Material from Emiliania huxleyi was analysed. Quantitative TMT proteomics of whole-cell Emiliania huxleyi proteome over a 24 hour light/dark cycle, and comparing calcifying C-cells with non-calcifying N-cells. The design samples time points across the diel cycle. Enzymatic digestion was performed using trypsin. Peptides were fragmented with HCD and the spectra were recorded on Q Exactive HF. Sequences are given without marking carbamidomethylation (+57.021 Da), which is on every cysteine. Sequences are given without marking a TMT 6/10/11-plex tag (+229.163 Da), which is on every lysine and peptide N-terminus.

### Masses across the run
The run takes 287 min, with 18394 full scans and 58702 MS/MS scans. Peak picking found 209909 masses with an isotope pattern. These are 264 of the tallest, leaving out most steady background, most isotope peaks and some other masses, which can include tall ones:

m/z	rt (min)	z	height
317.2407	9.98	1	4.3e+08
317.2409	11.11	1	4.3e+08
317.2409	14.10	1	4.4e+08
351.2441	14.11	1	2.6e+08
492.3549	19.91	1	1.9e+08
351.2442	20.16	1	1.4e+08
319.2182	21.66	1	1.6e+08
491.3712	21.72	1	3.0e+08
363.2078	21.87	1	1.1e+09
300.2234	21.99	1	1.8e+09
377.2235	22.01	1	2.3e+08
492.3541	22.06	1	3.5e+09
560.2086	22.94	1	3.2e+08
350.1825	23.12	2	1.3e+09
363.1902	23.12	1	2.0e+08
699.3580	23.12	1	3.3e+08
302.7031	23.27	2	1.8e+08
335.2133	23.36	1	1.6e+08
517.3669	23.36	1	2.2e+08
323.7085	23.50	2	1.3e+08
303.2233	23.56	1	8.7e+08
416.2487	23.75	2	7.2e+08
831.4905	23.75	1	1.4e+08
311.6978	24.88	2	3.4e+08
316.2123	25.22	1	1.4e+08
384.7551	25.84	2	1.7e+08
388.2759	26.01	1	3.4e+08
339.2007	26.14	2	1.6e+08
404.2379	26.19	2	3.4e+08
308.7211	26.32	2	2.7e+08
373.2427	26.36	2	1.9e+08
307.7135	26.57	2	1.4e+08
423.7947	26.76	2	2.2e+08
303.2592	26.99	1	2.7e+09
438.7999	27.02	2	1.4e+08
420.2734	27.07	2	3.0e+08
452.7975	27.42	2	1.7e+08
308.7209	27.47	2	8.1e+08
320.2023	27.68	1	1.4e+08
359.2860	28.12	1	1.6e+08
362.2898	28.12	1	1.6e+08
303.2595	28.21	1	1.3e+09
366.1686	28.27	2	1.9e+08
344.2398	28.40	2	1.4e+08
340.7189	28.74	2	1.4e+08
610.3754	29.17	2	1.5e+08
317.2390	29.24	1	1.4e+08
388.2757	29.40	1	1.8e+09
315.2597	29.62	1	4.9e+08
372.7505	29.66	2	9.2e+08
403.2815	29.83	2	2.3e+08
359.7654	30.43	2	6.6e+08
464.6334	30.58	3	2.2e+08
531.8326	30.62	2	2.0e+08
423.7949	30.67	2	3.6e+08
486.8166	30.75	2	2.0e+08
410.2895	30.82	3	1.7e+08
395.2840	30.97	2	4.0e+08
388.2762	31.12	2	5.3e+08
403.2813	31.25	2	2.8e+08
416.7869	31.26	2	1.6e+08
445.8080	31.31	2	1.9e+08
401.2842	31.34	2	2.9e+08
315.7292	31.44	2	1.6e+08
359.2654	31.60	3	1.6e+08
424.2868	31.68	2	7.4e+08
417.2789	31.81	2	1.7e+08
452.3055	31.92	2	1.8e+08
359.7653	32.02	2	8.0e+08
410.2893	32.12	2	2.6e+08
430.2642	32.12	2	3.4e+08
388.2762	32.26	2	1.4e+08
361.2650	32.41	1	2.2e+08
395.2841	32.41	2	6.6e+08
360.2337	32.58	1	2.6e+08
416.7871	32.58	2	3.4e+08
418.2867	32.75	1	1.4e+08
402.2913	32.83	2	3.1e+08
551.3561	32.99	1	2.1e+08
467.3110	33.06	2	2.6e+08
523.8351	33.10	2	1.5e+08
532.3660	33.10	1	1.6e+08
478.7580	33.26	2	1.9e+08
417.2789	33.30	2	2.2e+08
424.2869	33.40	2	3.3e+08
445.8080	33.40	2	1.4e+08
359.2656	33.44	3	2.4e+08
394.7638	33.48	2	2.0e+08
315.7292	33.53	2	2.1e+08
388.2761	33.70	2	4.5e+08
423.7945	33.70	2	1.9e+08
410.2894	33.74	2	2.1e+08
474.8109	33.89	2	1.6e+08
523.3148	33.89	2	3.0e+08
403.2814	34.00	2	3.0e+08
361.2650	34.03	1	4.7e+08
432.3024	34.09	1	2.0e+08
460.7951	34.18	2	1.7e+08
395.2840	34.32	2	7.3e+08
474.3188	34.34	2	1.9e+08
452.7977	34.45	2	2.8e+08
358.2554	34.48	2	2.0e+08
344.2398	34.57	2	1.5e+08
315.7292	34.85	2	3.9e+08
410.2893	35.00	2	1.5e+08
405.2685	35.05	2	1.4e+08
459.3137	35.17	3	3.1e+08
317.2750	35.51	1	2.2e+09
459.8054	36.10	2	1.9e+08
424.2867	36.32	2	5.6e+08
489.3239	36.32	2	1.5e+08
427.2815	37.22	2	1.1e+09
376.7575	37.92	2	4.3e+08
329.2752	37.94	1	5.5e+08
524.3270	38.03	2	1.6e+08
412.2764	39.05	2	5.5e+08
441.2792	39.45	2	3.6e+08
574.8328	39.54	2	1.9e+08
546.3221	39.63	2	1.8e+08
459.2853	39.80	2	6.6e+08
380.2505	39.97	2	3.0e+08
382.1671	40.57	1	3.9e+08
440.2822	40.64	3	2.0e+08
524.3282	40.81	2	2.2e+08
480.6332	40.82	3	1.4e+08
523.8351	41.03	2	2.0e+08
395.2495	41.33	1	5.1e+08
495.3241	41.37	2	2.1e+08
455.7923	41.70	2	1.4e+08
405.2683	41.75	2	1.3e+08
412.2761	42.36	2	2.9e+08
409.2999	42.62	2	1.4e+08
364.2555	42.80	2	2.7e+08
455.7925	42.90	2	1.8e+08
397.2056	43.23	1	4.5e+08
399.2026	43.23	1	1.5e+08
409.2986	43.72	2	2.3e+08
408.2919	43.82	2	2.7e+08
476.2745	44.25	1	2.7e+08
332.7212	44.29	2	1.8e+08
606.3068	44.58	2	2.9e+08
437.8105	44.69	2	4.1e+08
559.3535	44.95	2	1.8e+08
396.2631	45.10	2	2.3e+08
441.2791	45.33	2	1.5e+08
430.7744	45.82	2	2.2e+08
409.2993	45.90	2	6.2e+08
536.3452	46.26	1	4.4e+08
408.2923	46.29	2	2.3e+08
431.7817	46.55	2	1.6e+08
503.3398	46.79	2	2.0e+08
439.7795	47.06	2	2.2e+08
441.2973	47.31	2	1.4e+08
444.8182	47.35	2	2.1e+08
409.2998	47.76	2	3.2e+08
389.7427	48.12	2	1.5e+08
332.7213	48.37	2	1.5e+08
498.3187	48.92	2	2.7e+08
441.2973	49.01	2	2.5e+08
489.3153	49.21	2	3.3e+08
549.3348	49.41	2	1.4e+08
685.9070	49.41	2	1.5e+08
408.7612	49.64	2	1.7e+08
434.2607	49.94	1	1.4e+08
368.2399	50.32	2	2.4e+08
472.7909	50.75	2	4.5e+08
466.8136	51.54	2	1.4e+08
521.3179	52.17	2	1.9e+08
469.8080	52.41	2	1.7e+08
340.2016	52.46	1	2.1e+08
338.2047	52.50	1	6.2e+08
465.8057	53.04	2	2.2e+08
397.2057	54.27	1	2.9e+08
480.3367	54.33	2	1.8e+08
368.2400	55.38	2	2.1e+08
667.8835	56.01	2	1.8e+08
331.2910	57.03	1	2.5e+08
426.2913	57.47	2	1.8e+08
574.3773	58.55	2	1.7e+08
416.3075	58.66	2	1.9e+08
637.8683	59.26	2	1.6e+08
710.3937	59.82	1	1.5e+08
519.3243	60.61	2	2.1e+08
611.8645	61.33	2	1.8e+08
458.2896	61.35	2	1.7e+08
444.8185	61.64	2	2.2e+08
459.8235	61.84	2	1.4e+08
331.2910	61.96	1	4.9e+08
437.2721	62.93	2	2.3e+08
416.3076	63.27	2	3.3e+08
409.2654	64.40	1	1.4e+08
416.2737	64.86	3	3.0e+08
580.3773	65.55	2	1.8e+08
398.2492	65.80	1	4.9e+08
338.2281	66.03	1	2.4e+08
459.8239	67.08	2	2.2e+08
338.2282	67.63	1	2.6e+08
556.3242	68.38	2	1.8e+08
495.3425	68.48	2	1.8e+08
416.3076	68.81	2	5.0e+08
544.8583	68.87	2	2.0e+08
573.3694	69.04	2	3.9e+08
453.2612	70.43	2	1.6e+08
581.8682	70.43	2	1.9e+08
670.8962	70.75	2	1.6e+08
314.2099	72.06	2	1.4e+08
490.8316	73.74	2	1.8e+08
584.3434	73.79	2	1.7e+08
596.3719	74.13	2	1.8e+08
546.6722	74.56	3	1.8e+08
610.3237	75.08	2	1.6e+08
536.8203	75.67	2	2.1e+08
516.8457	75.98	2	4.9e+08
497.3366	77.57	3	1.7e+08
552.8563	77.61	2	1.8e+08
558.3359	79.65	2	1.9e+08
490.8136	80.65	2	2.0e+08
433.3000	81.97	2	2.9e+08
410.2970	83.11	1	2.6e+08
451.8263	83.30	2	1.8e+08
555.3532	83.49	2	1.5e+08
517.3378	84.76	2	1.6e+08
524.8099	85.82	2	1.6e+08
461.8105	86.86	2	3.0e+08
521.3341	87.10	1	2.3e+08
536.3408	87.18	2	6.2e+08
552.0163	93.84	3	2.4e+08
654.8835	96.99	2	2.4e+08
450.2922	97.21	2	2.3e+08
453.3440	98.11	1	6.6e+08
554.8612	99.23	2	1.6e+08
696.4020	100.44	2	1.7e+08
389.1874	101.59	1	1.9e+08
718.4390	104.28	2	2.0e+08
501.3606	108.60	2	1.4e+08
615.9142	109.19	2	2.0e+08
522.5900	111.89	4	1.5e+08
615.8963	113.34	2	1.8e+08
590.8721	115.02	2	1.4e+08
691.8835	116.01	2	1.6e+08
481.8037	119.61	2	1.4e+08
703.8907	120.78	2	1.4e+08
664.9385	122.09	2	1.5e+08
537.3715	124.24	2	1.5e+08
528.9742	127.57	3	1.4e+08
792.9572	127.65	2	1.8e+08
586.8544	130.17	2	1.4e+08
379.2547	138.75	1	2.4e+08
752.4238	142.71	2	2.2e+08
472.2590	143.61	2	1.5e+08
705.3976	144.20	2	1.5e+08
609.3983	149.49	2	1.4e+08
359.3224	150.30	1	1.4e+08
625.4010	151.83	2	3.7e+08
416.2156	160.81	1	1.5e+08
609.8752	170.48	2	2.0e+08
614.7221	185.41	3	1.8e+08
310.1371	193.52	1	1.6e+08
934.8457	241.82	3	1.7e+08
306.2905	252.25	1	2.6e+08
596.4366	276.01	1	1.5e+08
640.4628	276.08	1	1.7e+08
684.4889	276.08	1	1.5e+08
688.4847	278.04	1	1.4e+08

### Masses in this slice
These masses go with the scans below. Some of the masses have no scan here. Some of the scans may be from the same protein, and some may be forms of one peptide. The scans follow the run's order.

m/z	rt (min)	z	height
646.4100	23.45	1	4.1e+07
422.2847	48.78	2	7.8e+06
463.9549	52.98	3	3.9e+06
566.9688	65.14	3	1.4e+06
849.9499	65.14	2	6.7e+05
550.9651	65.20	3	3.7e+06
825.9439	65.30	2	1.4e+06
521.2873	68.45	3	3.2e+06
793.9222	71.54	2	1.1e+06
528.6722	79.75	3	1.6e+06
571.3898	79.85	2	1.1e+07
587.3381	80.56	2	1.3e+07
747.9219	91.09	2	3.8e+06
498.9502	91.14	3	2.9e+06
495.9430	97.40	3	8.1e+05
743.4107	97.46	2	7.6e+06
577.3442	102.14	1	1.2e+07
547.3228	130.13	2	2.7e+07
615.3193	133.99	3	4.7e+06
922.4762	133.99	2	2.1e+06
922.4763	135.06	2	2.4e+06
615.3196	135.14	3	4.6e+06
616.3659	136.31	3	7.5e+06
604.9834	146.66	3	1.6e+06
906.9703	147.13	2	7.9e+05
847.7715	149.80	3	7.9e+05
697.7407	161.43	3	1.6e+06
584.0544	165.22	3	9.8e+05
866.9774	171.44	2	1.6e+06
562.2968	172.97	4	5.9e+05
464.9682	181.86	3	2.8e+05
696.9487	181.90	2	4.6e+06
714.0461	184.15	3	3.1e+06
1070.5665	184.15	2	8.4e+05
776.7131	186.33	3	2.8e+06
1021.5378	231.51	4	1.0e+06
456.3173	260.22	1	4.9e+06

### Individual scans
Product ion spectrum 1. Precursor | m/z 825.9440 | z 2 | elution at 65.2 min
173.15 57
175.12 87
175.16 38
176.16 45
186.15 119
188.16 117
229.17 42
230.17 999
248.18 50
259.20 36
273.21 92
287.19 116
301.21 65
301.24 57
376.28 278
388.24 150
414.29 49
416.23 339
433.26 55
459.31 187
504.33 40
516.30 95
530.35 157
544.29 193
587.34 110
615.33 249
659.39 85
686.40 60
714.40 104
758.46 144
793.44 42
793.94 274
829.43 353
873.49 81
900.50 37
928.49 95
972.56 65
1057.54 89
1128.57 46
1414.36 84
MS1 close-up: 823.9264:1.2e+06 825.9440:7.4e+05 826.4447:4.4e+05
Annotated peaks: 376.28 y1, 287.19 b1, 416.23 b2, 544.29 b3, 615.33 b4, 714.40 b5, 829.43 b6, 928.49 b7, 1057.54 b8, 1128.57 b9, 459.31 y2-CH4SO, 530.35 y3-CH4SO, 659.39 y4-CH4SO, 758.46 y5-CH4SO, 873.49 y6-CH4SO, 972.56 y7-CH4SO, 259.20 a1, 388.24 a2, 516.30 a3, 587.34 a4, 686.40 a5, 900.50 a7, 793.94 precursor-CH4SO++, 230.17 whole tag
First choice: GEQAVDVEAM[+15.9949]K
Reliability: secure, 99%
Source protein: WW domain-containing protein (EMIHUDRAFT_449865, R1D1W7)

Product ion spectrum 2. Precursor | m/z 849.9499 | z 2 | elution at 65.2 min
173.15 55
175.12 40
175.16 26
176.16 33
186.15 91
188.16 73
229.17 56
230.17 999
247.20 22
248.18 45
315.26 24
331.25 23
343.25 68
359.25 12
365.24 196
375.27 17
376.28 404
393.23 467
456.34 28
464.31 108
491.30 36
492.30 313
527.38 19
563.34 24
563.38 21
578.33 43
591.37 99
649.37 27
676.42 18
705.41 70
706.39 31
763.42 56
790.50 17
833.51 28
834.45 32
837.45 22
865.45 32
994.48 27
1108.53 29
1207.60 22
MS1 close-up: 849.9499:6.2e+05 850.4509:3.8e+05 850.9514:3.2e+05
Annotated peaks: 376.28 y1, 491.30 y2, 578.33 y3, 649.37 y4, 706.39 y5, 763.42 y6, 834.45 y7, 994.48 y8, 1108.53 y9, 1207.60 y10, 393.23 b1, 492.30 b2, 591.37 b3, 705.41 b4, 865.45 b5, 359.25 y1-NH3, 365.24 a1, 464.31 a2, 563.38 a3, 837.45 a5, 230.17 whole tag
First choice: YVVNCAGGASDK
Reliability: secure, 99%
Source protein: WW domain-containing protein (EMIHUDRAFT_449865, R1D1W7)

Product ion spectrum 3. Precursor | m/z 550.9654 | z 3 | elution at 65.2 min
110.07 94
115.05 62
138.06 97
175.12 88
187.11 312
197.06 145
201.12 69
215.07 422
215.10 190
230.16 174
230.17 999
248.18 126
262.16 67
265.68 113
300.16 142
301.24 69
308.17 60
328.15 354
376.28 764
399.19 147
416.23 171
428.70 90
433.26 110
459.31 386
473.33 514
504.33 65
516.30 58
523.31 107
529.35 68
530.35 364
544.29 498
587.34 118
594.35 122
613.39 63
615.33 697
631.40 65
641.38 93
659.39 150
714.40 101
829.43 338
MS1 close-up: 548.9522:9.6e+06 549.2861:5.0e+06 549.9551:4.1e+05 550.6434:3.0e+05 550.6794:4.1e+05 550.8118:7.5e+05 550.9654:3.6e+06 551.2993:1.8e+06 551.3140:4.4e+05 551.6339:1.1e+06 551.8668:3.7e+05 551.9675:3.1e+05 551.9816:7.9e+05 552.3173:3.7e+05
The same neutral mass as scan 1, at another charge and at about the same time. The peaks in common include that scan's b2, b3, b4, b5, b6 and y1.
Annotated peaks: 376.28 y1, 523.31 y2, 262.16 y2++, 594.35 y3, 416.23 b2, 544.29 b3, 615.33 b4, 714.40 b5, 829.43 b6, 459.31 y2-CH4SO, 230.16 y2-CH4SO++, 530.35 y3-CH4SO, 659.39 y4-CH4SO, 516.30 a3, 587.34 a4, 300.16 internal VEA, 230.17 whole tag
First choice: GEQAVDVEAM[+15.9949]K
Reliability: secure, 99%
Source protein: WW domain-containing protein (EMIHUDRAFT_449865, R1D1W7)

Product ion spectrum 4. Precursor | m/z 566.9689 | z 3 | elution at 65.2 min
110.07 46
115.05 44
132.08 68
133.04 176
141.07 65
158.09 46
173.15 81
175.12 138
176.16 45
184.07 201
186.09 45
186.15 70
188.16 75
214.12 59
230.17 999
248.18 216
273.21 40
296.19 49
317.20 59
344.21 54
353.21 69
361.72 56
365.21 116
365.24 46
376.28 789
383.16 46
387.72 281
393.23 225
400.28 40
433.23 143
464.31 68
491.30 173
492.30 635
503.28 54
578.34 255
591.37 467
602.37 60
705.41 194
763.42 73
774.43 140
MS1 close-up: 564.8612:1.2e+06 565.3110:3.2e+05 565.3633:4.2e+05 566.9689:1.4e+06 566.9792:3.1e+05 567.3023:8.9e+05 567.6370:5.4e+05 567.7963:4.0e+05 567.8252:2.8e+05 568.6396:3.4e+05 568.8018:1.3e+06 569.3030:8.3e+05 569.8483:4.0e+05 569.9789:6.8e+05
The same neutral mass as scan 2, at another charge and at about the same time. The peaks in common include scan 2's b1, b2, b3, b4, y1, y2, y3 and y6.
Annotated peaks: 376.28 y1, 491.30 y2, 578.34 y3, 763.42 y6, 393.23 b1, 492.30 b2, 591.37 b3, 705.41 b4, 365.24 a1, 464.31 a2, 115.05 internal GG, 186.09 internal AGG, 214.12 internal VN, 133.04 C(cam) immonium, 230.17 whole tag
First choice: YVVNCAGGASDK
Reliability: secure, 99%
Source protein: WW domain-containing protein (EMIHUDRAFT_449865, R1D1W7)

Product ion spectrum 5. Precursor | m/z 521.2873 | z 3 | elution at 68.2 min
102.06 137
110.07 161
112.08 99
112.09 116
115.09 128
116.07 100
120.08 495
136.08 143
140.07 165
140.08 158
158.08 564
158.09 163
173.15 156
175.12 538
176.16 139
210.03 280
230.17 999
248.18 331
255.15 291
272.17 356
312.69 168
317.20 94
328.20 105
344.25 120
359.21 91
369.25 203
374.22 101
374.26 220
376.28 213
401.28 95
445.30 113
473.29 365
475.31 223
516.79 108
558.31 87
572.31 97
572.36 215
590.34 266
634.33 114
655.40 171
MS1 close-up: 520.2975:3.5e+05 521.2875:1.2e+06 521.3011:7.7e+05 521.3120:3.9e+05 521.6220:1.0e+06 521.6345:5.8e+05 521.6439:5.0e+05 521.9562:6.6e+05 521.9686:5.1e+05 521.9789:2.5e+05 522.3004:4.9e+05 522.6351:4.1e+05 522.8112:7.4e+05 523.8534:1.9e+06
Annotated peaks: 175.12 y1, 272.17 y2, 634.33 y5, 572.31 b8++, 158.09 y1-NH3, 255.15 y2-NH3, 112.09 R-NH3 immonium, 120.08 F immonium, 230.17 whole tag
First choice: RPWSATSQFPR
Reliability: probable, 90%
Source protein: WW domain-containing protein (EMIHUDRAFT_449865, R1D1W7)

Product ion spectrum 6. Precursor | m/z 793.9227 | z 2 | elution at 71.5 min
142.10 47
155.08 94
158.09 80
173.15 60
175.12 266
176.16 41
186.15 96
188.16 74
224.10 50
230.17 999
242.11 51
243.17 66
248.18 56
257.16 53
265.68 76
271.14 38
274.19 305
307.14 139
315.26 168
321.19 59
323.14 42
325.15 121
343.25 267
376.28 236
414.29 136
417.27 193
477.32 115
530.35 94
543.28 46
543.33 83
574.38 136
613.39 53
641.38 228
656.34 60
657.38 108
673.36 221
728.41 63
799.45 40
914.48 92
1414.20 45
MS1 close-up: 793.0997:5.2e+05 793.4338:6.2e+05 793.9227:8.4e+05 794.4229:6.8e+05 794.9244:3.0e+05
Annotated peaks: 175.12 y1, 274.19 y2, 673.36 y6, 343.25 b1, 414.29 b2, 543.33 b3, 657.38 b4, 728.41 b5, 799.45 b6, 914.48 b7, 158.09 y1-NH3, 257.16 y2-NH3, 656.34 y6-NH3, 315.26 a1, 271.14 internal NGV, 230.17 whole tag
First choice: LAENAADNGVEVR
Reliability: secure, 99%
Source protein: WW domain-containing protein (EMIHUDRAFT_449865, R1D1W7)

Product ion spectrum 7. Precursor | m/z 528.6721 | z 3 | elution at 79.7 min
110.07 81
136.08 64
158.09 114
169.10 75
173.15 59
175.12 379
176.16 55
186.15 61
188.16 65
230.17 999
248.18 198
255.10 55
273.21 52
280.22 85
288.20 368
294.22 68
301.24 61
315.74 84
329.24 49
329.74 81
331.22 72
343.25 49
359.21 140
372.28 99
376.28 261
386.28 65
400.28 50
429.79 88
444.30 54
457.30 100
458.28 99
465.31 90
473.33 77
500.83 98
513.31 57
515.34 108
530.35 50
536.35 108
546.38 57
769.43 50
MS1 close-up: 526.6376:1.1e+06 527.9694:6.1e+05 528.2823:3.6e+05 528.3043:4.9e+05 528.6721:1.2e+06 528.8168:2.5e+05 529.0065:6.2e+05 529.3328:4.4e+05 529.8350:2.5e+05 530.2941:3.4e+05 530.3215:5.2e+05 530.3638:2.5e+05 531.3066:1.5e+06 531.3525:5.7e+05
Annotated peaks: 175.12 y1, 513.31 y5, 294.22 b1++, 329.74 b2++, 386.28 b3++, 429.79 b4++, 465.31 b5++, 500.83 b6++, 536.35 b7++, 158.09 y1-NH3, 230.17 whole tag
First choice: KALSAAAPALGR
Reliability: secure, 99%
Source protein: WW domain-containing protein (EMIHUDRAFT_449865, R1D1W7)

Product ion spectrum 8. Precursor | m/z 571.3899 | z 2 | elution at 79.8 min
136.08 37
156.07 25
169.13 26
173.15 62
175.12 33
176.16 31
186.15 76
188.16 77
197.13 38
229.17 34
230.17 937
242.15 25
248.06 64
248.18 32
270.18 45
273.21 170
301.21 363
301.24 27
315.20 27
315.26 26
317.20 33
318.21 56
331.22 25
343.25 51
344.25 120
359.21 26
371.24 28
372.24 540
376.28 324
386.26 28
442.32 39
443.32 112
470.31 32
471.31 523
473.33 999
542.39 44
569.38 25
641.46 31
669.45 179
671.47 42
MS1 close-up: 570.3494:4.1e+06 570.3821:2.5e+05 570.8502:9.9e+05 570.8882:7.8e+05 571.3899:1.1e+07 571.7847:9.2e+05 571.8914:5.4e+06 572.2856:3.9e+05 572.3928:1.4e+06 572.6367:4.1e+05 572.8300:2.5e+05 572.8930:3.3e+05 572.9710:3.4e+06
Annotated peaks: 376.28 y1, 473.33 y2, 671.47 y4, 301.21 b1, 372.24 b2, 471.31 b3, 669.45 b5, 273.21 a1, 344.25 a2, 443.32 a3, 641.46 a5, 169.13 internal VP-CO, 197.13 internal VP, 270.18 internal AVV, 230.17 whole tag
First choice: AAVVVPK
Reliability: uncertain, 50%
Source protein: WW domain-containing protein (EMIHUDRAFT_449865, R1D1W7), if the peptide is right

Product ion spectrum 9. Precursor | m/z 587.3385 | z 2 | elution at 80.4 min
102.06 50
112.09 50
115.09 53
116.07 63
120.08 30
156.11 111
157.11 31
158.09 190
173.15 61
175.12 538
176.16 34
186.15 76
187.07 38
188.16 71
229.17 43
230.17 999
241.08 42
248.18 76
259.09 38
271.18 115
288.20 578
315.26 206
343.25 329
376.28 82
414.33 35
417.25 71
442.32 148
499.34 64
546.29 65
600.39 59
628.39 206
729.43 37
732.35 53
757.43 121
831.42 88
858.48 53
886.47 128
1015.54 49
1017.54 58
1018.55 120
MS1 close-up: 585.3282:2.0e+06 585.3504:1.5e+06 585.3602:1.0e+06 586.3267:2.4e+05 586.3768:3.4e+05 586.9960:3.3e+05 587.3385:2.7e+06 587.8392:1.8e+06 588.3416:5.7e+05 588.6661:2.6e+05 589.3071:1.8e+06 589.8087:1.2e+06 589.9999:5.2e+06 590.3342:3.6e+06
Annotated peaks: 175.12 y1, 288.20 y2, 417.25 y3, 546.29 y4, 732.35 y6, 831.42 y7, 343.25 b1, 442.32 b2, 499.34 b3, 628.39 b4, 757.43 b5, 886.47 b6, 157.11 y1-H2O, 158.09 y1-NH3, 271.18 y2-NH3, 315.26 a1, 414.33 a2, 600.39 a4, 729.43 a5, 858.48 a6, 187.07 internal GE, 241.08 internal EE-H2O, 259.09 internal EE, 102.06 E immonium, 112.09 R-NH3 immonium, 230.17 whole tag
First choice: IVGEEELR
Reliability: secure, 99%
Source protein: WW domain-containing protein (EMIHUDRAFT_449865, R1D1W7)

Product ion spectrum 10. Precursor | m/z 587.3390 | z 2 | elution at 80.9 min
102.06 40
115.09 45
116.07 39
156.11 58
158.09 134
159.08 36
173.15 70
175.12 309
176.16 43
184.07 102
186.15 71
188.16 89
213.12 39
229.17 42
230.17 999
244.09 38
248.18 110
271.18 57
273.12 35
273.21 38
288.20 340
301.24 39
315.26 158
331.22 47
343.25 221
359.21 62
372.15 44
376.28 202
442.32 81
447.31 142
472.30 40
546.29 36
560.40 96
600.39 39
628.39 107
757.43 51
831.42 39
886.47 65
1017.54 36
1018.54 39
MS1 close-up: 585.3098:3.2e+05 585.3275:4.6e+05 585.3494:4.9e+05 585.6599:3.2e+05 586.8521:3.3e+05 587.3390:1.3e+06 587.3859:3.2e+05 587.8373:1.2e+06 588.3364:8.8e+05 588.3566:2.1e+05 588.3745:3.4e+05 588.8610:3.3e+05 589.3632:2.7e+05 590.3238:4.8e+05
Same precursor as scan 9. Recurring here: that scan's b2, b4, b5, b6, y1, y2, y4 and y7.
Annotated peaks: 175.12 y1, 288.20 y2, 546.29 y4, 831.42 y7, 343.25 b1, 442.32 b2, 628.39 b4, 757.43 b5, 886.47 b6, 158.09 y1-NH3, 271.18 y2-NH3, 315.26 a1, 600.39 a4, 102.06 E immonium, 230.17 whole tag
First choice: IVGEEELR
Reliability: secure, 99%
Source protein: WW domain-containing protein (EMIHUDRAFT_449865, R1D1W7)

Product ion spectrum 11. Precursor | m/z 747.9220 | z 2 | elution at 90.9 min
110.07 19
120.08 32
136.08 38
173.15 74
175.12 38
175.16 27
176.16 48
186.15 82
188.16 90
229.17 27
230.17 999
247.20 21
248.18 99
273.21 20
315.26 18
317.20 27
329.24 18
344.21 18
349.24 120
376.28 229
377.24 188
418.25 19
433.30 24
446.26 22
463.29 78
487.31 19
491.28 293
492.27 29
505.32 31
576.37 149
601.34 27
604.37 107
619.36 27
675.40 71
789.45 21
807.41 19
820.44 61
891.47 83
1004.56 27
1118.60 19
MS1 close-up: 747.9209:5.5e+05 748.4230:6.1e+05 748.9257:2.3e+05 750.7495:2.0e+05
Annotated peaks: 376.28 y1, 505.32 y2, 619.36 y3, 820.44 y6, 891.47 y7, 1004.56 y8, 1118.60 y9, 377.24 b1, 491.28 b2, 604.37 b3, 675.40 b4, 789.45 b6, 487.31 y2-H2O, 349.24 a1, 463.29 a2, 576.37 a3, 120.08 F immonium, 230.17 whole tag
First choice: FNIAGGSNEK
Reliability: secure, 99%
Source protein: WW domain-containing protein (EMIHUDRAFT_449865, R1D1W7)

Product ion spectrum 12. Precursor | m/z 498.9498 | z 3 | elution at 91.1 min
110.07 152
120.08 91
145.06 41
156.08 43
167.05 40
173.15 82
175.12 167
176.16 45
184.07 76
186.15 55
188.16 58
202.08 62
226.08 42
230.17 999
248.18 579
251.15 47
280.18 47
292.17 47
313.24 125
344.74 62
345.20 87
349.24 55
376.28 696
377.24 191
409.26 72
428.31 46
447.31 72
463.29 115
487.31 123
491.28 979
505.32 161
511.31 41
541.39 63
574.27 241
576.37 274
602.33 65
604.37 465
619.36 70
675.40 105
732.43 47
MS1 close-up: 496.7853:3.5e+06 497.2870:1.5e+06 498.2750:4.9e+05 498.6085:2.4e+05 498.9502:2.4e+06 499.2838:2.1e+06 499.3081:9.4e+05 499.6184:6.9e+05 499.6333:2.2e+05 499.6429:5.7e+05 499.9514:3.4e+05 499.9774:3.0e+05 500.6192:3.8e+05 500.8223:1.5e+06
Same neutral mass as scan 11, in a different charge state and at about the same time. Shared peaks include scan 11's b1, b2, b3, b4, y1, y2 and y3.
Annotated peaks: 376.28 y1, 505.32 y2, 619.36 y3, 377.24 b1, 491.28 b2, 604.37 b3, 675.40 b4, 732.43 b5, 487.31 y2-H2O, 602.33 y3-NH3, 349.24 a1, 463.29 a2, 576.37 a3, 145.06 internal GS, 184.07 internal SN-H2O, 202.08 internal SN, 120.08 F immonium, 230.17 whole tag
First choice: FNIAGGSNEK
Reliability: secure, 99%
Source protein: WW domain-containing protein (EMIHUDRAFT_449865, R1D1W7)

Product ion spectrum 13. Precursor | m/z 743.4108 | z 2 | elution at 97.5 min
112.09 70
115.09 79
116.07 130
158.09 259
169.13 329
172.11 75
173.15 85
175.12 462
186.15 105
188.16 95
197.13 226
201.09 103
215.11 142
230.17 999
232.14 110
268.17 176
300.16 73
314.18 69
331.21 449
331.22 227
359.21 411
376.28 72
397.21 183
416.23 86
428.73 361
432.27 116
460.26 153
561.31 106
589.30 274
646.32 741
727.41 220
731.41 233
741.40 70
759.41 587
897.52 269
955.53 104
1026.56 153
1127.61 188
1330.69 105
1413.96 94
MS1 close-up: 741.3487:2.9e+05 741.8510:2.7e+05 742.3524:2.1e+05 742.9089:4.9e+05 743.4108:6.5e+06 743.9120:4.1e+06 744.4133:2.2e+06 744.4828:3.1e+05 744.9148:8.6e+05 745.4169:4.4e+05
Annotated peaks: 175.12 y1, 232.14 y2, 331.21 y3, 727.41 y7, 897.52 y9, 1127.61 y11, 359.21 b1, 460.26 b2, 589.30 b3, 646.32 b4, 759.41 b5, 955.53 b7, 1026.56 b8, 158.09 y1-NH3, 215.11 y2-NH3, 314.18 y3-NH3, 741.40 b5-H2O, 331.22 a1, 432.27 a2, 561.31 a3, 731.41 a5, 169.13 internal PV-CO, 197.13 internal PV, 201.09 internal AE, 268.17 internal GLP, 300.16 internal EGL, 397.21 internal EGLP, 112.09 R-NH3 immonium, 230.17 whole tag
First choice: ETEGLPVAEVGR
Reliability: secure, 99%
Source protein: WW domain-containing protein (EMIHUDRAFT_449865, R1D1W7)

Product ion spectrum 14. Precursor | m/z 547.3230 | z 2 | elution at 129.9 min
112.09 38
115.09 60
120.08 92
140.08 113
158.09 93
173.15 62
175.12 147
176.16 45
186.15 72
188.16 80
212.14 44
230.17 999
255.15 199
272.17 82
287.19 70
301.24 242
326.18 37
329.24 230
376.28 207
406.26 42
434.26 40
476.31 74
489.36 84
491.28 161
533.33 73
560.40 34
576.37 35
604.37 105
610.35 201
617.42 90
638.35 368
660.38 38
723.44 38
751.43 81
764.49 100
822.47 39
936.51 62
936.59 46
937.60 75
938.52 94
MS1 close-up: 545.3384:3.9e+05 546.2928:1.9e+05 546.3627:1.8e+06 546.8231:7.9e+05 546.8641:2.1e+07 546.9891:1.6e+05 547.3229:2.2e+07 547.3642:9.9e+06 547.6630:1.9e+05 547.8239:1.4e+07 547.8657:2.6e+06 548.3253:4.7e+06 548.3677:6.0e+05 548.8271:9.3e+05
Annotated peaks: 175.12 y1, 272.17 y2, 660.38 y6, 287.19 b1, 434.26 b2, 491.28 b3, 638.35 b4, 751.43 b5, 822.47 b6, 158.09 y1-NH3, 255.15 y2-NH3, 326.18 y3-NH3, 406.26 a2, 610.35 a4, 723.44 a5, 112.09 R-NH3 immonium, 120.08 F immonium, 230.17 whole tag
First choice: GFGFIAPR
Reliability: secure, 99%
Source protein: CSD domain-containing protein (EMIHUDRAFT_434382, R1F6X1)

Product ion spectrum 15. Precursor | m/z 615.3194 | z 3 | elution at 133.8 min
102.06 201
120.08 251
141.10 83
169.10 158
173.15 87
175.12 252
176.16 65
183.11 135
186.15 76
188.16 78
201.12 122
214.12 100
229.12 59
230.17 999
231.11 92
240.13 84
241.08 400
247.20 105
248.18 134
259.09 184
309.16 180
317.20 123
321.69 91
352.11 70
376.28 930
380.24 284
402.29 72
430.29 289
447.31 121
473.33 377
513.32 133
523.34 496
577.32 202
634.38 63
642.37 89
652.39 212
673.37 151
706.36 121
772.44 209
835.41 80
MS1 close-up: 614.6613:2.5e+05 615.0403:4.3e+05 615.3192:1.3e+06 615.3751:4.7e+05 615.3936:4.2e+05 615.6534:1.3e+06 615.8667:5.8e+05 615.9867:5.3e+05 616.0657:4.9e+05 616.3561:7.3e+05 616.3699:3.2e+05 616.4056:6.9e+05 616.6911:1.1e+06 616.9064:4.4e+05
Annotated peaks: 376.28 y1, 523.34 y2, 652.39 y3, 317.20 b1, 430.29 b2, 577.32 b3, 706.36 b4, 835.41 b5, 634.38 y3-H2O, 513.32 b3-CH4SO, 642.37 b4-CH4SO, 402.29 a2, 102.06 E immonium, 120.08 F immonium, 230.17 whole tag
First choice: SLM[+15.9949]EEEEVEFK
Reliability: secure, 99%
Source protein: CSD domain-containing protein (EMIHUDRAFT_434382, R1F6X1)

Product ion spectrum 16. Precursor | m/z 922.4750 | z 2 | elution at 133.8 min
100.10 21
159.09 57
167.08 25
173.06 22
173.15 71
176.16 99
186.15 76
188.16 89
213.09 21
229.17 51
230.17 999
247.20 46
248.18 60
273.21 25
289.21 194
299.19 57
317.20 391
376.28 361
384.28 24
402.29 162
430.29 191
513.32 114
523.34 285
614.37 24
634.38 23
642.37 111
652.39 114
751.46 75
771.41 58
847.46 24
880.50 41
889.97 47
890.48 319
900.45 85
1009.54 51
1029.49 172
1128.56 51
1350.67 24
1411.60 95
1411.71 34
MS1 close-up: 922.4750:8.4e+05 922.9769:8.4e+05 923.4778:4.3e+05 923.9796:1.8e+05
Same neutral mass as scan 15, in a different charge state and at about the same time. Recurring here: that scan's b1, b2, y1, y2 and y3.
Annotated peaks: 376.28 y1, 523.34 y2, 652.39 y3, 751.46 y4, 880.50 y5, 1009.54 y6, 317.20 b1, 430.29 b2, 634.38 y3-H2O, 1350.67 y9-CH4SO, 513.32 b3-CH4SO, 642.37 b4-CH4SO, 771.41 b5-CH4SO, 900.45 b6-CH4SO, 1029.49 b7-CH4SO, 1128.56 b8-CH4SO, 289.21 a1, 402.29 a2, 890.48 precursor-CH4SO++, 230.17 whole tag
First choice: SLM[+15.9949]EEEEVEFK
Reliability: secure, 99%
Source protein: CSD domain-containing protein (EMIHUDRAFT_434382, R1F6X1)

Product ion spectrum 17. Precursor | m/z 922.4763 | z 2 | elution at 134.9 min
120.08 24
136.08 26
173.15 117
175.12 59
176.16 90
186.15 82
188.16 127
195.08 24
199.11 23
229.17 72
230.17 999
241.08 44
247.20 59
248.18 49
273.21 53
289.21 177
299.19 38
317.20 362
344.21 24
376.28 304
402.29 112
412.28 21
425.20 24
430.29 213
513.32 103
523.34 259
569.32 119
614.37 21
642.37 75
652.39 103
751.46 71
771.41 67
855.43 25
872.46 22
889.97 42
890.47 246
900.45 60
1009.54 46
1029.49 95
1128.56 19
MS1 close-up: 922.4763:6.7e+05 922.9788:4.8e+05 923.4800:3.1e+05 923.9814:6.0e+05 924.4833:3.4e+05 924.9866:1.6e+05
The same neutral mass as scan 15, in a different charge state. Shared peaks include scan 15's b1, b2, y1, y2 and y3.
Annotated peaks: 376.28 y1, 523.34 y2, 652.39 y3, 751.46 y4, 1009.54 y6, 317.20 b1, 430.29 b2, 412.28 b2-H2O, 513.32 b3-CH4SO, 642.37 b4-CH4SO, 771.41 b5-CH4SO, 900.45 b6-CH4SO, 1029.49 b7-CH4SO, 1128.56 b8-CH4SO, 289.21 a1, 402.29 a2, 890.47 precursor-CH4SO++, 120.08 F immonium, 230.17 whole tag
First choice: SLM[+15.9949]EEEEVEFK
Reliability: secure, 99%
Source protein: CSD domain-containing protein (EMIHUDRAFT_434382, R1F6X1)

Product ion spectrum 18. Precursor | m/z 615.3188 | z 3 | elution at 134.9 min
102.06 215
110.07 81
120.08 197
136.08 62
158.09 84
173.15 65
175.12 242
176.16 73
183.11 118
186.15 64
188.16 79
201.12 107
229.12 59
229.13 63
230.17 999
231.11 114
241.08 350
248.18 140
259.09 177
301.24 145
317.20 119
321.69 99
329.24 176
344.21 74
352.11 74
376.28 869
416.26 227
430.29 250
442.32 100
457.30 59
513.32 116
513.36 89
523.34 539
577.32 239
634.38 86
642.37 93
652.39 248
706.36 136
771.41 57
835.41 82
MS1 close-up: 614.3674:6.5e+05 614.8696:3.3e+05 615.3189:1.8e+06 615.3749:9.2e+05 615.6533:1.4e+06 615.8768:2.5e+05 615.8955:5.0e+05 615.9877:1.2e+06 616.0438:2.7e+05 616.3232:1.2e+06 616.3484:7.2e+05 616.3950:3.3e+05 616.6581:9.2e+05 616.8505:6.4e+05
The same neutral mass as scan 16, at another charge. Shared peaks include scan 16's b1, b2, y1, y2 and y3.
Annotated peaks: 376.28 y1, 523.34 y2, 652.39 y3, 317.20 b1, 430.29 b2, 577.32 b3, 706.36 b4, 835.41 b5, 634.38 y3-H2O, 513.32 b3-CH4SO, 642.37 b4-CH4SO, 771.41 b5-CH4SO, 102.06 E immonium, 120.08 F immonium, 230.17 whole tag
First choice: SLM[+15.9949]EEEEVEFK
Reliability: secure, 99%
Source protein: CSD domain-containing protein (EMIHUDRAFT_434382, R1F6X1)

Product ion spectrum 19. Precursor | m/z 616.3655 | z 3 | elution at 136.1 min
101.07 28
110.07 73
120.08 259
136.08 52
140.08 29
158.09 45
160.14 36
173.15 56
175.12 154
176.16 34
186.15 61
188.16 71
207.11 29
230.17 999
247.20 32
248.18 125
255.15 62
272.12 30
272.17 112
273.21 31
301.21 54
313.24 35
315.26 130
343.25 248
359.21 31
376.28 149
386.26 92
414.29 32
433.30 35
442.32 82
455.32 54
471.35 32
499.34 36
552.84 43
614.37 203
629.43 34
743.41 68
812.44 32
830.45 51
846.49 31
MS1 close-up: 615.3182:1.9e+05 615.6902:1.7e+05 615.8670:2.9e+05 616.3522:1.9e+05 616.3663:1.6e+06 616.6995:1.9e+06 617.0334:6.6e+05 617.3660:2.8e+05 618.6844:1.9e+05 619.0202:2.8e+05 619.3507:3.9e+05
Annotated peaks: 175.12 y1, 272.17 y2, 629.43 y3, 552.84 y7++, 343.25 b1, 442.32 b2, 499.34 b3, 614.37 b4, 743.41 b5, 830.45 b6, 158.09 y1-NH3, 255.15 y2-NH3, 812.44 b6-H2O, 315.26 a1, 471.35 a3, 272.12 internal VGD, 455.32 internal KP, 101.07 Q immonium, 120.08 F immonium, 230.17 whole tag
First choice: LVGDESFQIKPR
Reliability: secure, 99%
Source protein: WW domain-containing protein (EMIHUDRAFT_449865, R1D1W7)

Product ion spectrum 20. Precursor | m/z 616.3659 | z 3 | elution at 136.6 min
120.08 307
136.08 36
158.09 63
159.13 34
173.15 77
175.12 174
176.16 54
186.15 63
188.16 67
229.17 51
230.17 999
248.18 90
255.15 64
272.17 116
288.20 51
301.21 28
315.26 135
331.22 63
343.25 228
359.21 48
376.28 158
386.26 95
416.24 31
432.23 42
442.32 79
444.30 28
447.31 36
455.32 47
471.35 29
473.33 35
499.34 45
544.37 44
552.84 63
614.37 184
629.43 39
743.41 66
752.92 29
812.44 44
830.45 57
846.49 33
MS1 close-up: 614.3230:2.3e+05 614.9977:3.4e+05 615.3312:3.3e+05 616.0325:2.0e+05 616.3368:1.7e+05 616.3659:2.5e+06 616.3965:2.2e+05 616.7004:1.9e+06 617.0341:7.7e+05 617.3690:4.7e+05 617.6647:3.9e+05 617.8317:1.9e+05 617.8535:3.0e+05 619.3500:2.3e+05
Same precursor as scan 19. Recurring here: that scan's b3, b4, b5, b6, y1, y2, y3 and y7++.
Annotated peaks: 175.12 y1, 272.17 y2, 629.43 y3, 552.84 y7++, 752.92 y11++, 343.25 b1, 442.32 b2, 499.34 b3, 614.37 b4, 743.41 b5, 830.45 b6, 158.09 y1-NH3, 255.15 y2-NH3, 812.44 b6-H2O, 315.26 a1, 471.35 a3, 455.32 internal KP, 120.08 F immonium, 230.17 whole tag
First choice: LVGDESFQIKPR
Reliability: secure, 99%
Source protein: WW domain-containing protein (EMIHUDRAFT_449865, R1D1W7)

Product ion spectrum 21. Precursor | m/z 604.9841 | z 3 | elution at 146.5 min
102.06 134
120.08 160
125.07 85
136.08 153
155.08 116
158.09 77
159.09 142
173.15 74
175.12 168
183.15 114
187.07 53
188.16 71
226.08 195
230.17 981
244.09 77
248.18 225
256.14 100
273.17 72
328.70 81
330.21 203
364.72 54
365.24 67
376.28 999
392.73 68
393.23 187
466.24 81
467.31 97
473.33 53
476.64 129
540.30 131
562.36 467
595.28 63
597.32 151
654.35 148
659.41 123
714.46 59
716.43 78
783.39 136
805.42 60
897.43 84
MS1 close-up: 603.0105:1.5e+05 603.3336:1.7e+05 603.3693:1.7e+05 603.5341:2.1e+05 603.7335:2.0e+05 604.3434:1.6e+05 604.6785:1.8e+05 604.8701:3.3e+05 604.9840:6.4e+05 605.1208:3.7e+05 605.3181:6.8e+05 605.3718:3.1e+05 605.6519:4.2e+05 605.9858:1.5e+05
Annotated peaks: 376.28 y1, 562.36 y2, 659.41 y3, 330.21 y3++, 716.43 y4, 393.23 b1, 540.30 b2, 597.32 b3, 654.35 b4, 783.39 b5, 897.43 b6, 273.17 y2-NH3++, 365.24 a1, 155.08 internal GP, 187.07 internal GE, 226.08 internal EN-H2O, 244.09 internal EN, 102.06 E immonium, 120.08 F immonium, 136.08 Y immonium, 159.09 W immonium, 230.17 whole tag
First choice: YFGGENEAGPWK
Reliability: secure, 99%
Source protein: WW domain-containing protein (EMIHUDRAFT_449865, R1D1W7)

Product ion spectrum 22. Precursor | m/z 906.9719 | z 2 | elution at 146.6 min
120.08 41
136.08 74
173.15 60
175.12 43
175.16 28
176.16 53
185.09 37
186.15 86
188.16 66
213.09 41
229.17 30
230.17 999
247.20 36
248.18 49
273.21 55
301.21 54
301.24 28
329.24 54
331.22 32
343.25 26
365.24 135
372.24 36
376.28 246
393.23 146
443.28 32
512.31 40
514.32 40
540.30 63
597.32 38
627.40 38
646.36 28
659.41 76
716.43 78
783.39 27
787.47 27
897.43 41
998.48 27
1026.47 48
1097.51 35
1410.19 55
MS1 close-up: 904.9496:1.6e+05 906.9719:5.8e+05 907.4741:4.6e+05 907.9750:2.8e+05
The same neutral mass as scan 21, at another charge and at about the same time. Recurring here: that scan's b1, b2, b3, b5, b6, y1, y3 and y4.
Annotated peaks: 376.28 y1, 659.41 y3, 716.43 y4, 787.47 y5, 393.23 b1, 540.30 b2, 597.32 b3, 783.39 b5, 897.43 b6, 1026.47 b7, 1097.51 b8, 365.24 a1, 512.31 a2, 998.48 a7, 120.08 F immonium, 136.08 Y immonium, 230.17 whole tag
First choice: YFGGENEAGPWK
Reliability: secure, 99%
Source protein: WW domain-containing protein (EMIHUDRAFT_449865, R1D1W7)

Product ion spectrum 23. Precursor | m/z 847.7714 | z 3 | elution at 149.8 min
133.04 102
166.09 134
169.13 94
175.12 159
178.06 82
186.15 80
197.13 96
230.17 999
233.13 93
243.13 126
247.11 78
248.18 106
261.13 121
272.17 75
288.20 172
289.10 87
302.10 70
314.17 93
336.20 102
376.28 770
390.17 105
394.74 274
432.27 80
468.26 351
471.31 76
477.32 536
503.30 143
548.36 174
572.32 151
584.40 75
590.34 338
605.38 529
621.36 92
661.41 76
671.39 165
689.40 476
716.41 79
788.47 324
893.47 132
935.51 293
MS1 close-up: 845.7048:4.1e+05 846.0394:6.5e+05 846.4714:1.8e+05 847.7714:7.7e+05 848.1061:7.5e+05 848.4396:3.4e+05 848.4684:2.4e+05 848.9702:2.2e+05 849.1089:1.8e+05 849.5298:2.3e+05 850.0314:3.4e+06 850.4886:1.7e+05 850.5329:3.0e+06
Annotated peaks: 376.28 y1, 477.32 y2, 548.36 y3, 605.38 y4, 893.47 y6, 432.27 b2, 503.30 b3, 590.34 b4, 689.40 b5, 788.47 b6, 935.51 b7, 716.41 y5-NH3, 572.32 b4-H2O, 671.39 b5-H2O, 661.41 a5, 233.13 internal M[+15.9949]L-CO, 243.13 internal LE, 247.11 internal VM[+15.9949], 261.13 internal M[+15.9949]L, 289.10 internal CQ, 302.10 internal ADD, 314.17 internal LEA, 390.17 internal M[+15.9949]LE, 133.04 C(cam) immonium, 230.17 whole tag
First choice: TTASVVM[+15.9949]LEAADDVCQGATK
Reliability: secure, 99%
Source protein: WW domain-containing protein (EMIHUDRAFT_449865, R1D1W7)

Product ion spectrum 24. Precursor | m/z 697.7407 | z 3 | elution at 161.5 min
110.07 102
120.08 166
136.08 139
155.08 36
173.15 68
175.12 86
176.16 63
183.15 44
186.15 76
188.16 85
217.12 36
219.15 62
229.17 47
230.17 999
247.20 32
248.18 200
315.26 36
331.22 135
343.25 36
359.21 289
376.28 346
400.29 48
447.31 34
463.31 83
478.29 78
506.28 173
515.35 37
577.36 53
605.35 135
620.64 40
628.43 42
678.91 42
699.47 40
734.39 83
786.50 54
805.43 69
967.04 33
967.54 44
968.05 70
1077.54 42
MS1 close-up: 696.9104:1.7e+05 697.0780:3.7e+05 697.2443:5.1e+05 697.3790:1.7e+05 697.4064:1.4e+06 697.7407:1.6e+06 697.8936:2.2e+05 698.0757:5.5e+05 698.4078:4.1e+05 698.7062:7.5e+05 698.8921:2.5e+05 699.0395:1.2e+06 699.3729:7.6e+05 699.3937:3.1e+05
Annotated peaks: 376.28 y1, 678.91 y12++, 359.21 b1, 506.28 b2, 605.35 b3, 734.39 b4, 805.43 b5, 1077.54 b9, 515.35 y2-NH3, 628.43 y3-NH3, 699.47 y4-NH3, 786.50 y5-NH3, 331.22 a1, 478.29 a2, 577.36 a3, 155.08 internal GP, 120.08 F immonium, 230.17 whole tag
First choice: EFVEATGGGPLSALRK with an M+1 precursor
Reliability: probable, 90%
Source protein: WW domain-containing protein (EMIHUDRAFT_449865, R1D1W7)

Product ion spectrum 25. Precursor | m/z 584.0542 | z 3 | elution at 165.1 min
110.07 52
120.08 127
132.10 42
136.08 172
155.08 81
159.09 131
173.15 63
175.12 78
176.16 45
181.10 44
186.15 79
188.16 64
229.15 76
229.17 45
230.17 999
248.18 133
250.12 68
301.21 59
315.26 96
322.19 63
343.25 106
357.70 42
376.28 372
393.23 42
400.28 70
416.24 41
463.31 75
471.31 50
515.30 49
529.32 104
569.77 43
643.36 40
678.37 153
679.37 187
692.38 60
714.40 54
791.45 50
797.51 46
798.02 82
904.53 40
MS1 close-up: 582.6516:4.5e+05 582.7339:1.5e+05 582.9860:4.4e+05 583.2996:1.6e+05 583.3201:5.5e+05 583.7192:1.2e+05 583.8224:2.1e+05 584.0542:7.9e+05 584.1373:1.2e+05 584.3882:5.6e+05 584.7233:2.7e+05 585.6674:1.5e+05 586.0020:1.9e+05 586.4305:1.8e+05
Annotated peaks: 376.28 y1, 343.25 b1, 400.28 b2, 529.32 b3, 692.38 b4, 791.45 b5, 904.53 b6, 315.26 a1, 136.08 Y immonium, 230.17 whole tag
First choice: LGEYVLLKK
Reliability: secure, 99%
Source protein: WW domain-containing protein (EMIHUDRAFT_449865, R1D1W7)

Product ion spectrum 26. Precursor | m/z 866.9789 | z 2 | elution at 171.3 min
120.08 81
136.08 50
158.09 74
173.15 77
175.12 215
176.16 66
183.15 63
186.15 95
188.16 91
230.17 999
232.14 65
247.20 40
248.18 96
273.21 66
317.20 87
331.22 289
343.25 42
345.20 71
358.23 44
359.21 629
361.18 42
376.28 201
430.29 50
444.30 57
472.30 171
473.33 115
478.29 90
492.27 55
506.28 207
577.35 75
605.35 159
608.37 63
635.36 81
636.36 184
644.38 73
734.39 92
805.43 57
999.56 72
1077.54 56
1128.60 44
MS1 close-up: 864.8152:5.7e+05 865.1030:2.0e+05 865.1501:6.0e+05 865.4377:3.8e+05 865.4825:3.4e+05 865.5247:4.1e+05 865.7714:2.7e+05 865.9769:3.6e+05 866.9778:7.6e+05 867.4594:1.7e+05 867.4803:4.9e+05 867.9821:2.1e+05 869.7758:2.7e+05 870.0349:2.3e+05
Annotated peaks: 175.12 y1, 999.56 y11, 1128.60 y12, 359.21 b1, 506.28 b2, 605.35 b3, 734.39 b4, 805.43 b5, 1077.54 b9, 158.09 y1-NH3, 331.22 a1, 478.29 a2, 577.35 a3, 120.08 F immonium, 230.17 whole tag
First choice: EFVEATGGGPLSALR
Reliability: secure, 99%
Source protein: WW domain-containing protein (EMIHUDRAFT_449865, R1D1W7)

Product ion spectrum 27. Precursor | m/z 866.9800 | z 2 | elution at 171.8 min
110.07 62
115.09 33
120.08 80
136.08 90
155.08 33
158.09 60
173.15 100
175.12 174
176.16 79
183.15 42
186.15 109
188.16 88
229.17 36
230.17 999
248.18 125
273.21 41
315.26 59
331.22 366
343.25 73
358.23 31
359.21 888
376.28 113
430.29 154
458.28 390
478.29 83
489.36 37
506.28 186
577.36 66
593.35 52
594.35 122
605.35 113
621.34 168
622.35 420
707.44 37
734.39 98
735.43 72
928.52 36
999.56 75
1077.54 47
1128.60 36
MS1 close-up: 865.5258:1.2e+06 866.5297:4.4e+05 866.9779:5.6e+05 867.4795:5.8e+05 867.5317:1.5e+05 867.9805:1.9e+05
Same precursor as scan 26. The peaks in common include that scan's b1, b2, b3, b4, b9, y1, y11 and y12.
Annotated peaks: 175.12 y1, 928.52 y10, 999.56 y11, 1128.60 y12, 359.21 b1, 506.28 b2, 605.35 b3, 734.39 b4, 1077.54 b9, 158.09 y1-NH3, 331.22 a1, 478.29 a2, 577.36 a3, 120.08 F immonium, 230.17 whole tag
First choice: EFVEATGGGPLSALR
Reliability: secure, 99%
Source protein: WW domain-containing protein (EMIHUDRAFT_449865, R1D1W7)

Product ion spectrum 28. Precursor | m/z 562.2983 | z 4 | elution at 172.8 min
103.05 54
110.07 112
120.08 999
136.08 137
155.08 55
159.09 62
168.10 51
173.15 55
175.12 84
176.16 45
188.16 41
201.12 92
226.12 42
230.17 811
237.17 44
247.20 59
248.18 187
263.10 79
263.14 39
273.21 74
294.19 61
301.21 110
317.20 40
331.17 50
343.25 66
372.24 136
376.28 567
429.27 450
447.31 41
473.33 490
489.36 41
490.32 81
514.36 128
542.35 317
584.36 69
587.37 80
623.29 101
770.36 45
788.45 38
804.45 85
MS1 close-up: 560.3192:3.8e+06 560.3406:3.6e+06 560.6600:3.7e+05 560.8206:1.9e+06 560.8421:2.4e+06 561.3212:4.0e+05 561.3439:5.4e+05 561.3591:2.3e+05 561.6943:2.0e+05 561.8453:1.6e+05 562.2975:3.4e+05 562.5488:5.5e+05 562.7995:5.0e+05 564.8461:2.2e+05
Annotated peaks: 376.28 y1, 473.33 y2, 237.17 y2++, 788.45 y4, 301.21 b1, 372.24 b2, 429.27 b3, 542.35 b4, 804.45 b6, 584.36 y3-H2O, 273.21 a1, 514.36 a4, 263.10 internal FD, 110.07 H immonium, 120.08 F immonium, 159.09 W immonium, 230.17 whole tag
First choice: AAGLFDIQM[+15.9949]EHWEPK
Reliability: secure, 99%
Source protein: WW domain-containing protein (EMIHUDRAFT_449865, R1D1W7)

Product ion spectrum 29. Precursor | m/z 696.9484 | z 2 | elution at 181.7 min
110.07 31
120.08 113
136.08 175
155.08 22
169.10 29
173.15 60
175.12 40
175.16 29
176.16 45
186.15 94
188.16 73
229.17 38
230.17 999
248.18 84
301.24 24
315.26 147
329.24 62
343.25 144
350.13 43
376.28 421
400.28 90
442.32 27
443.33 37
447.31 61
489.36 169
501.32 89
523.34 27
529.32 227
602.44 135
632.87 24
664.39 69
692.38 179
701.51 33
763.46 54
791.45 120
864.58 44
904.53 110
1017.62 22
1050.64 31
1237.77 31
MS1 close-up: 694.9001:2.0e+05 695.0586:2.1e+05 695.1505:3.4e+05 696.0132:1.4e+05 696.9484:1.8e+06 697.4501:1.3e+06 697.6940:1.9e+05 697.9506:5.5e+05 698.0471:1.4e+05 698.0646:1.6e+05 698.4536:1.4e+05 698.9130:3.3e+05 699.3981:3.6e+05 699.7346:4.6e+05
Relative to scan 25, this peptide measures about 357.26 Da lighter. Recurring here: that scan's b1, b2, b3, b4, b5, b6 and y1.
Annotated peaks: 376.28 y1, 489.36 y2, 602.44 y3, 701.51 y4, 864.58 y5, 1050.64 y7, 343.25 b1, 400.28 b2, 529.32 b3, 692.38 b4, 791.45 b5, 904.53 b6, 1017.62 b7, 315.26 a1, 501.32 a3, 664.39 a4, 763.46 a5, 350.13 internal GEY, 136.08 Y immonium, 230.17 whole tag
First choice: LGEYVLLK
Reliability: secure, 99%
Source protein: WW domain-containing protein (EMIHUDRAFT_449865, R1D1W7)

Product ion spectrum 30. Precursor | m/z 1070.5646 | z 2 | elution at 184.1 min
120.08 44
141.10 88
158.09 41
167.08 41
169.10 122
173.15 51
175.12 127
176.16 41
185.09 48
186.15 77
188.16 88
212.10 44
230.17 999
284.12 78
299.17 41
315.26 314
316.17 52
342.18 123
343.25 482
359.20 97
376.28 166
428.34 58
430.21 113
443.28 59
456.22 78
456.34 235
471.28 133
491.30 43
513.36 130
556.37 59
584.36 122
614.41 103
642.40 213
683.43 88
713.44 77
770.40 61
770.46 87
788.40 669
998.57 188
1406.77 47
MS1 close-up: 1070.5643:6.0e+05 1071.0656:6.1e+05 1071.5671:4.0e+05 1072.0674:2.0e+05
Annotated peaks: 175.12 y1, 359.20 y3, 788.40 y7, 343.25 b1, 456.34 b2, 513.36 b3, 642.40 b4, 713.44 b5, 770.46 b6, 998.57 b8, 158.09 y1-NH3, 342.18 y3-NH3, 456.22 y4-NH3, 770.40 y7-H2O, 315.26 a1, 428.34 a2, 614.41 a4, 141.10 internal AP-CO, 167.08 internal PS-H2O, 169.10 internal AP, 185.09 internal PS, 212.10 internal NP, 284.12 internal DAP, 316.17 internal PAF, 430.21 internal PAFN, 120.08 F immonium, 230.17 whole tag
First choice: LLGEAGLDAPADPAFNPSR
Reliability: secure, 99%
Source protein: WW domain-containing protein (EMIHUDRAFT_449865, R1D1W7)

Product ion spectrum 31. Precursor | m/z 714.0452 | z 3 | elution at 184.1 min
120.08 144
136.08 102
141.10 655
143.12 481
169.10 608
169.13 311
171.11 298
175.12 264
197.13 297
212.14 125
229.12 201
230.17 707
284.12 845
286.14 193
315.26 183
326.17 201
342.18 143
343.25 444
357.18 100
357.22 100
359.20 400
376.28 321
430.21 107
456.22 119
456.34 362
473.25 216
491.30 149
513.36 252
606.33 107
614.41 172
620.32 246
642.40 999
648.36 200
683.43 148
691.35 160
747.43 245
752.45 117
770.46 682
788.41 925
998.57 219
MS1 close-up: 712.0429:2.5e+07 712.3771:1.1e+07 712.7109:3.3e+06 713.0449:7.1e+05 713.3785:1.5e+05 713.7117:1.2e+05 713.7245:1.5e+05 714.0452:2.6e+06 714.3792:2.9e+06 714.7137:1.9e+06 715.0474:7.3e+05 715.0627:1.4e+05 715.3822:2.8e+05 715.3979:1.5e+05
Same neutral mass as scan 30, at another charge and at about the same time. Recurring here: scan 30's b2, b3, b4, b6, b8, y1, y3 and y7.
Annotated peaks: 175.12 y1, 359.20 y3, 473.25 y4, 620.32 y5, 691.35 y6, 788.41 y7, 343.25 b1, 456.34 b2, 513.36 b3, 642.40 b4, 770.46 b6, 998.57 b8, 342.18 y3-NH3, 456.22 y4-NH3, 752.45 b6-H2O, 315.26 a1, 614.41 a4, 141.10 internal AP-CO, 143.12 internal LG-CO, 169.10 internal AP, 171.11 internal LG, 229.12 internal LD, 284.12 internal DAP, 286.14 internal GLD, 357.18 internal AGLD, 430.21 internal PAFN, 120.08 F immonium, 230.17 whole tag
First choice: LLGEAGLDAPADPAFNPSR
Reliability: secure, 99%
Source protein: WW domain-containing protein (EMIHUDRAFT_449865, R1D1W7)

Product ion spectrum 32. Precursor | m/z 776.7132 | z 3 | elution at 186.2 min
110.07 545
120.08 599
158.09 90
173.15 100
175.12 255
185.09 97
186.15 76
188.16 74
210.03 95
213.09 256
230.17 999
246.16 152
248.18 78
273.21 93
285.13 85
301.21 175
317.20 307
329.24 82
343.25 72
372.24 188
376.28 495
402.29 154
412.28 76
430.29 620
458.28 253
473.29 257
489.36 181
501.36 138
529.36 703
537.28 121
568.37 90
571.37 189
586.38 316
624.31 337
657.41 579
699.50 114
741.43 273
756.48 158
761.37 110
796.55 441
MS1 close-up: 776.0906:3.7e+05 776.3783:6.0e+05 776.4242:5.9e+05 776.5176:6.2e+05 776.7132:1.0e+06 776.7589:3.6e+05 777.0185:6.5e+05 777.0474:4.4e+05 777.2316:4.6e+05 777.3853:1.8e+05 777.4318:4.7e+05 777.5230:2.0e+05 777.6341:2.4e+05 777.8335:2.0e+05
Annotated peaks: 175.12 y1, 246.16 y2, 537.28 y5, 624.31 y6, 761.37 y7, 317.20 b1, 430.29 b2, 529.36 b3, 741.43 b5, 158.09 y1-NH3, 412.28 b2-H2O, 402.29 a2, 501.36 a3, 185.09 internal PD-CO, 213.09 internal PD, 285.13 internal FH, 110.07 H immonium, 120.08 F immonium, 230.17 whole tag
First choice: SLVPDFETDDAFHSFSGAR with an M+1 precursor
Reliability: secure, 99%
Source protein: a variant or close relative of WW domain-containing protein (EMIHUDRAFT_449865, R1D1W7)

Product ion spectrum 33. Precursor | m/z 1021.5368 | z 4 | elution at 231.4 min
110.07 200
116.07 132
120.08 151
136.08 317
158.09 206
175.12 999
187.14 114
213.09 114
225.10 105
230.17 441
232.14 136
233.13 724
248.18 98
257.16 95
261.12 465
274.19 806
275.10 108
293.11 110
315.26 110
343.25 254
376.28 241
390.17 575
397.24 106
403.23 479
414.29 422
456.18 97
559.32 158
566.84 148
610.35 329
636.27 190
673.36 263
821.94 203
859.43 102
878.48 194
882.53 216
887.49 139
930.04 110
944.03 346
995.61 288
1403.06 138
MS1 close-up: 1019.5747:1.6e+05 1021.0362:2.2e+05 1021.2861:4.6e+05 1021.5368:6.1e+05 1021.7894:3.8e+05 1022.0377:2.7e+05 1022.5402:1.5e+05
Annotated peaks: 175.12 y1, 274.19 y2, 403.23 y3, 559.32 y5, 673.36 y6, 859.43 y8, 343.25 b1, 414.29 b2, 882.53 b8, 995.61 b9, 566.84 b10++, 610.35 b11++, 887.49 b17++, 944.03 b18++, 158.09 y1-NH3, 257.16 y2-NH3, 821.94 b16-H2O++, 878.48 b17-H2O++, 315.26 a1, 213.09 internal PD, 225.10 internal HS, 233.13 internal PY-CO, 261.12 internal PY, 275.10 internal YE-H2O, 293.11 internal YE, 390.17 internal PYE, 456.18 internal YEY, 110.07 H immonium, 136.08 Y immonium, 230.17 whole tag
First choice: LAPGATAALHSPDAGTLIPYEYTIALAENAADNGVEVR with an M+2 precursor
Reliability: probable, 90%
Source protein: WW domain-containing protein (EMIHUDRAFT_449865, R1D1W7)

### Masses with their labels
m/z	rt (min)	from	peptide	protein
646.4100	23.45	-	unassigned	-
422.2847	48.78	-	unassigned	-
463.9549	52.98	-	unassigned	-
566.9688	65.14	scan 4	YVVNCAGGASDK	WW domain-containing protein (R1D1W7)
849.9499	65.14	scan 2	YVVNCAGGASDK	WW domain-containing protein (R1D1W7)
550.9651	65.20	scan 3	GEQAVDVEAM[+15.9949]K	WW domain-containing protein (R1D1W7)
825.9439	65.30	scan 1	GEQAVDVEAM[+15.9949]K	WW domain-containing protein (R1D1W7)
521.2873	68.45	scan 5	RPWSATSQFPR	WW domain-containing protein (R1D1W7)
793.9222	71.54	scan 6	LAENAADNGVEVR	WW domain-containing protein (R1D1W7)
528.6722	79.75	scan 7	KALSAAAPALGR	WW domain-containing protein (R1D1W7)
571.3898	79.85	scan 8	AAVVVPK (uncertain)	WW domain-containing protein (R1D1W7), if the peptide is right
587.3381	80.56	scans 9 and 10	IVGEEELR	WW domain-containing protein (R1D1W7)
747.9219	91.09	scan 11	FNIAGGSNEK	WW domain-containing protein (R1D1W7)
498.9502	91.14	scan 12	FNIAGGSNEK	WW domain-containing protein (R1D1W7)
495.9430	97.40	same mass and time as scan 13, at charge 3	ETEGLPVAEVGR	WW domain-containing protein (R1D1W7)
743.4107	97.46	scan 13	ETEGLPVAEVGR	WW domain-containing protein (R1D1W7)
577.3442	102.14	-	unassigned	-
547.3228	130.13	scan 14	GFGFIAPR	CSD domain-containing protein (R1F6X1)
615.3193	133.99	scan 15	SLM[+15.9949]EEEEVEFK	CSD domain-containing protein (R1F6X1)
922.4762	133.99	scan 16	SLM[+15.9949]EEEEVEFK	CSD domain-containing protein (R1F6X1)
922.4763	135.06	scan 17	SLM[+15.9949]EEEEVEFK	CSD domain-containing protein (R1F6X1)
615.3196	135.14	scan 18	SLM[+15.9949]EEEEVEFK	CSD domain-containing protein (R1F6X1)
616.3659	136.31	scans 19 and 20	LVGDESFQIKPR	WW domain-containing protein (R1D1W7)
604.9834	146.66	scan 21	YFGGENEAGPWK	WW domain-containing protein (R1D1W7)
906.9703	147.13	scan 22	YFGGENEAGPWK	WW domain-containing protein (R1D1W7)
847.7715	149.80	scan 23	TTASVVM[+15.9949]LEAADDVCQGATK	WW domain-containing protein (R1D1W7)
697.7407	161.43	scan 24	EFVEATGGGPLSALRK with an M+1 precursor	WW domain-containing protein (R1D1W7)
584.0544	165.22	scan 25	LGEYVLLKK	WW domain-containing protein (R1D1W7)
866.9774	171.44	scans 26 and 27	EFVEATGGGPLSALR	WW domain-containing protein (R1D1W7)
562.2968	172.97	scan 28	AAGLFDIQM[+15.9949]EHWEPK	WW domain-containing protein (R1D1W7)
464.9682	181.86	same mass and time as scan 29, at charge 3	LGEYVLLK	WW domain-containing protein (R1D1W7)
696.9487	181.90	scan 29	LGEYVLLK	WW domain-containing protein (R1D1W7)
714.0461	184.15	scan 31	LLGEAGLDAPADPAFNPSR	WW domain-containing protein (R1D1W7)
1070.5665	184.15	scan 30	LLGEAGLDAPADPAFNPSR	WW domain-containing protein (R1D1W7)
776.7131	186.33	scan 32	SLVPDFETDDAFHSFSGAR with an M+1 precursor	a variant or close relative of WW domain-containing protein (R1D1W7)
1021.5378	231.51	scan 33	LAPGATAALHSPDAGTLIPYEYTIALAENAADNGVEVR with an M+2 precursor	WW domain-containing protein (R1D1W7)
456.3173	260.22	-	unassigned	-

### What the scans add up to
- Scans 1, 2, 3, 4, 5, 6, 7, 9, 10, 11, 12, 13, 19, 20, 21, 22, 23, 24, 25, 26, 27, 28, 29, 30, 31, 32 and 33: 19 peptides of WW domain-containing protein (EMIHUDRAFT_449865, R1D1W7) or of its close relatives. Scan 8 may belong here too.
- Scans 14, 15, 16, 17 and 18: 2 peptides of CSD domain-containing protein (EMIHUDRAFT_434382, R1F6X1). These scans cover residues 117-124 and 144-154 of its 189 residues.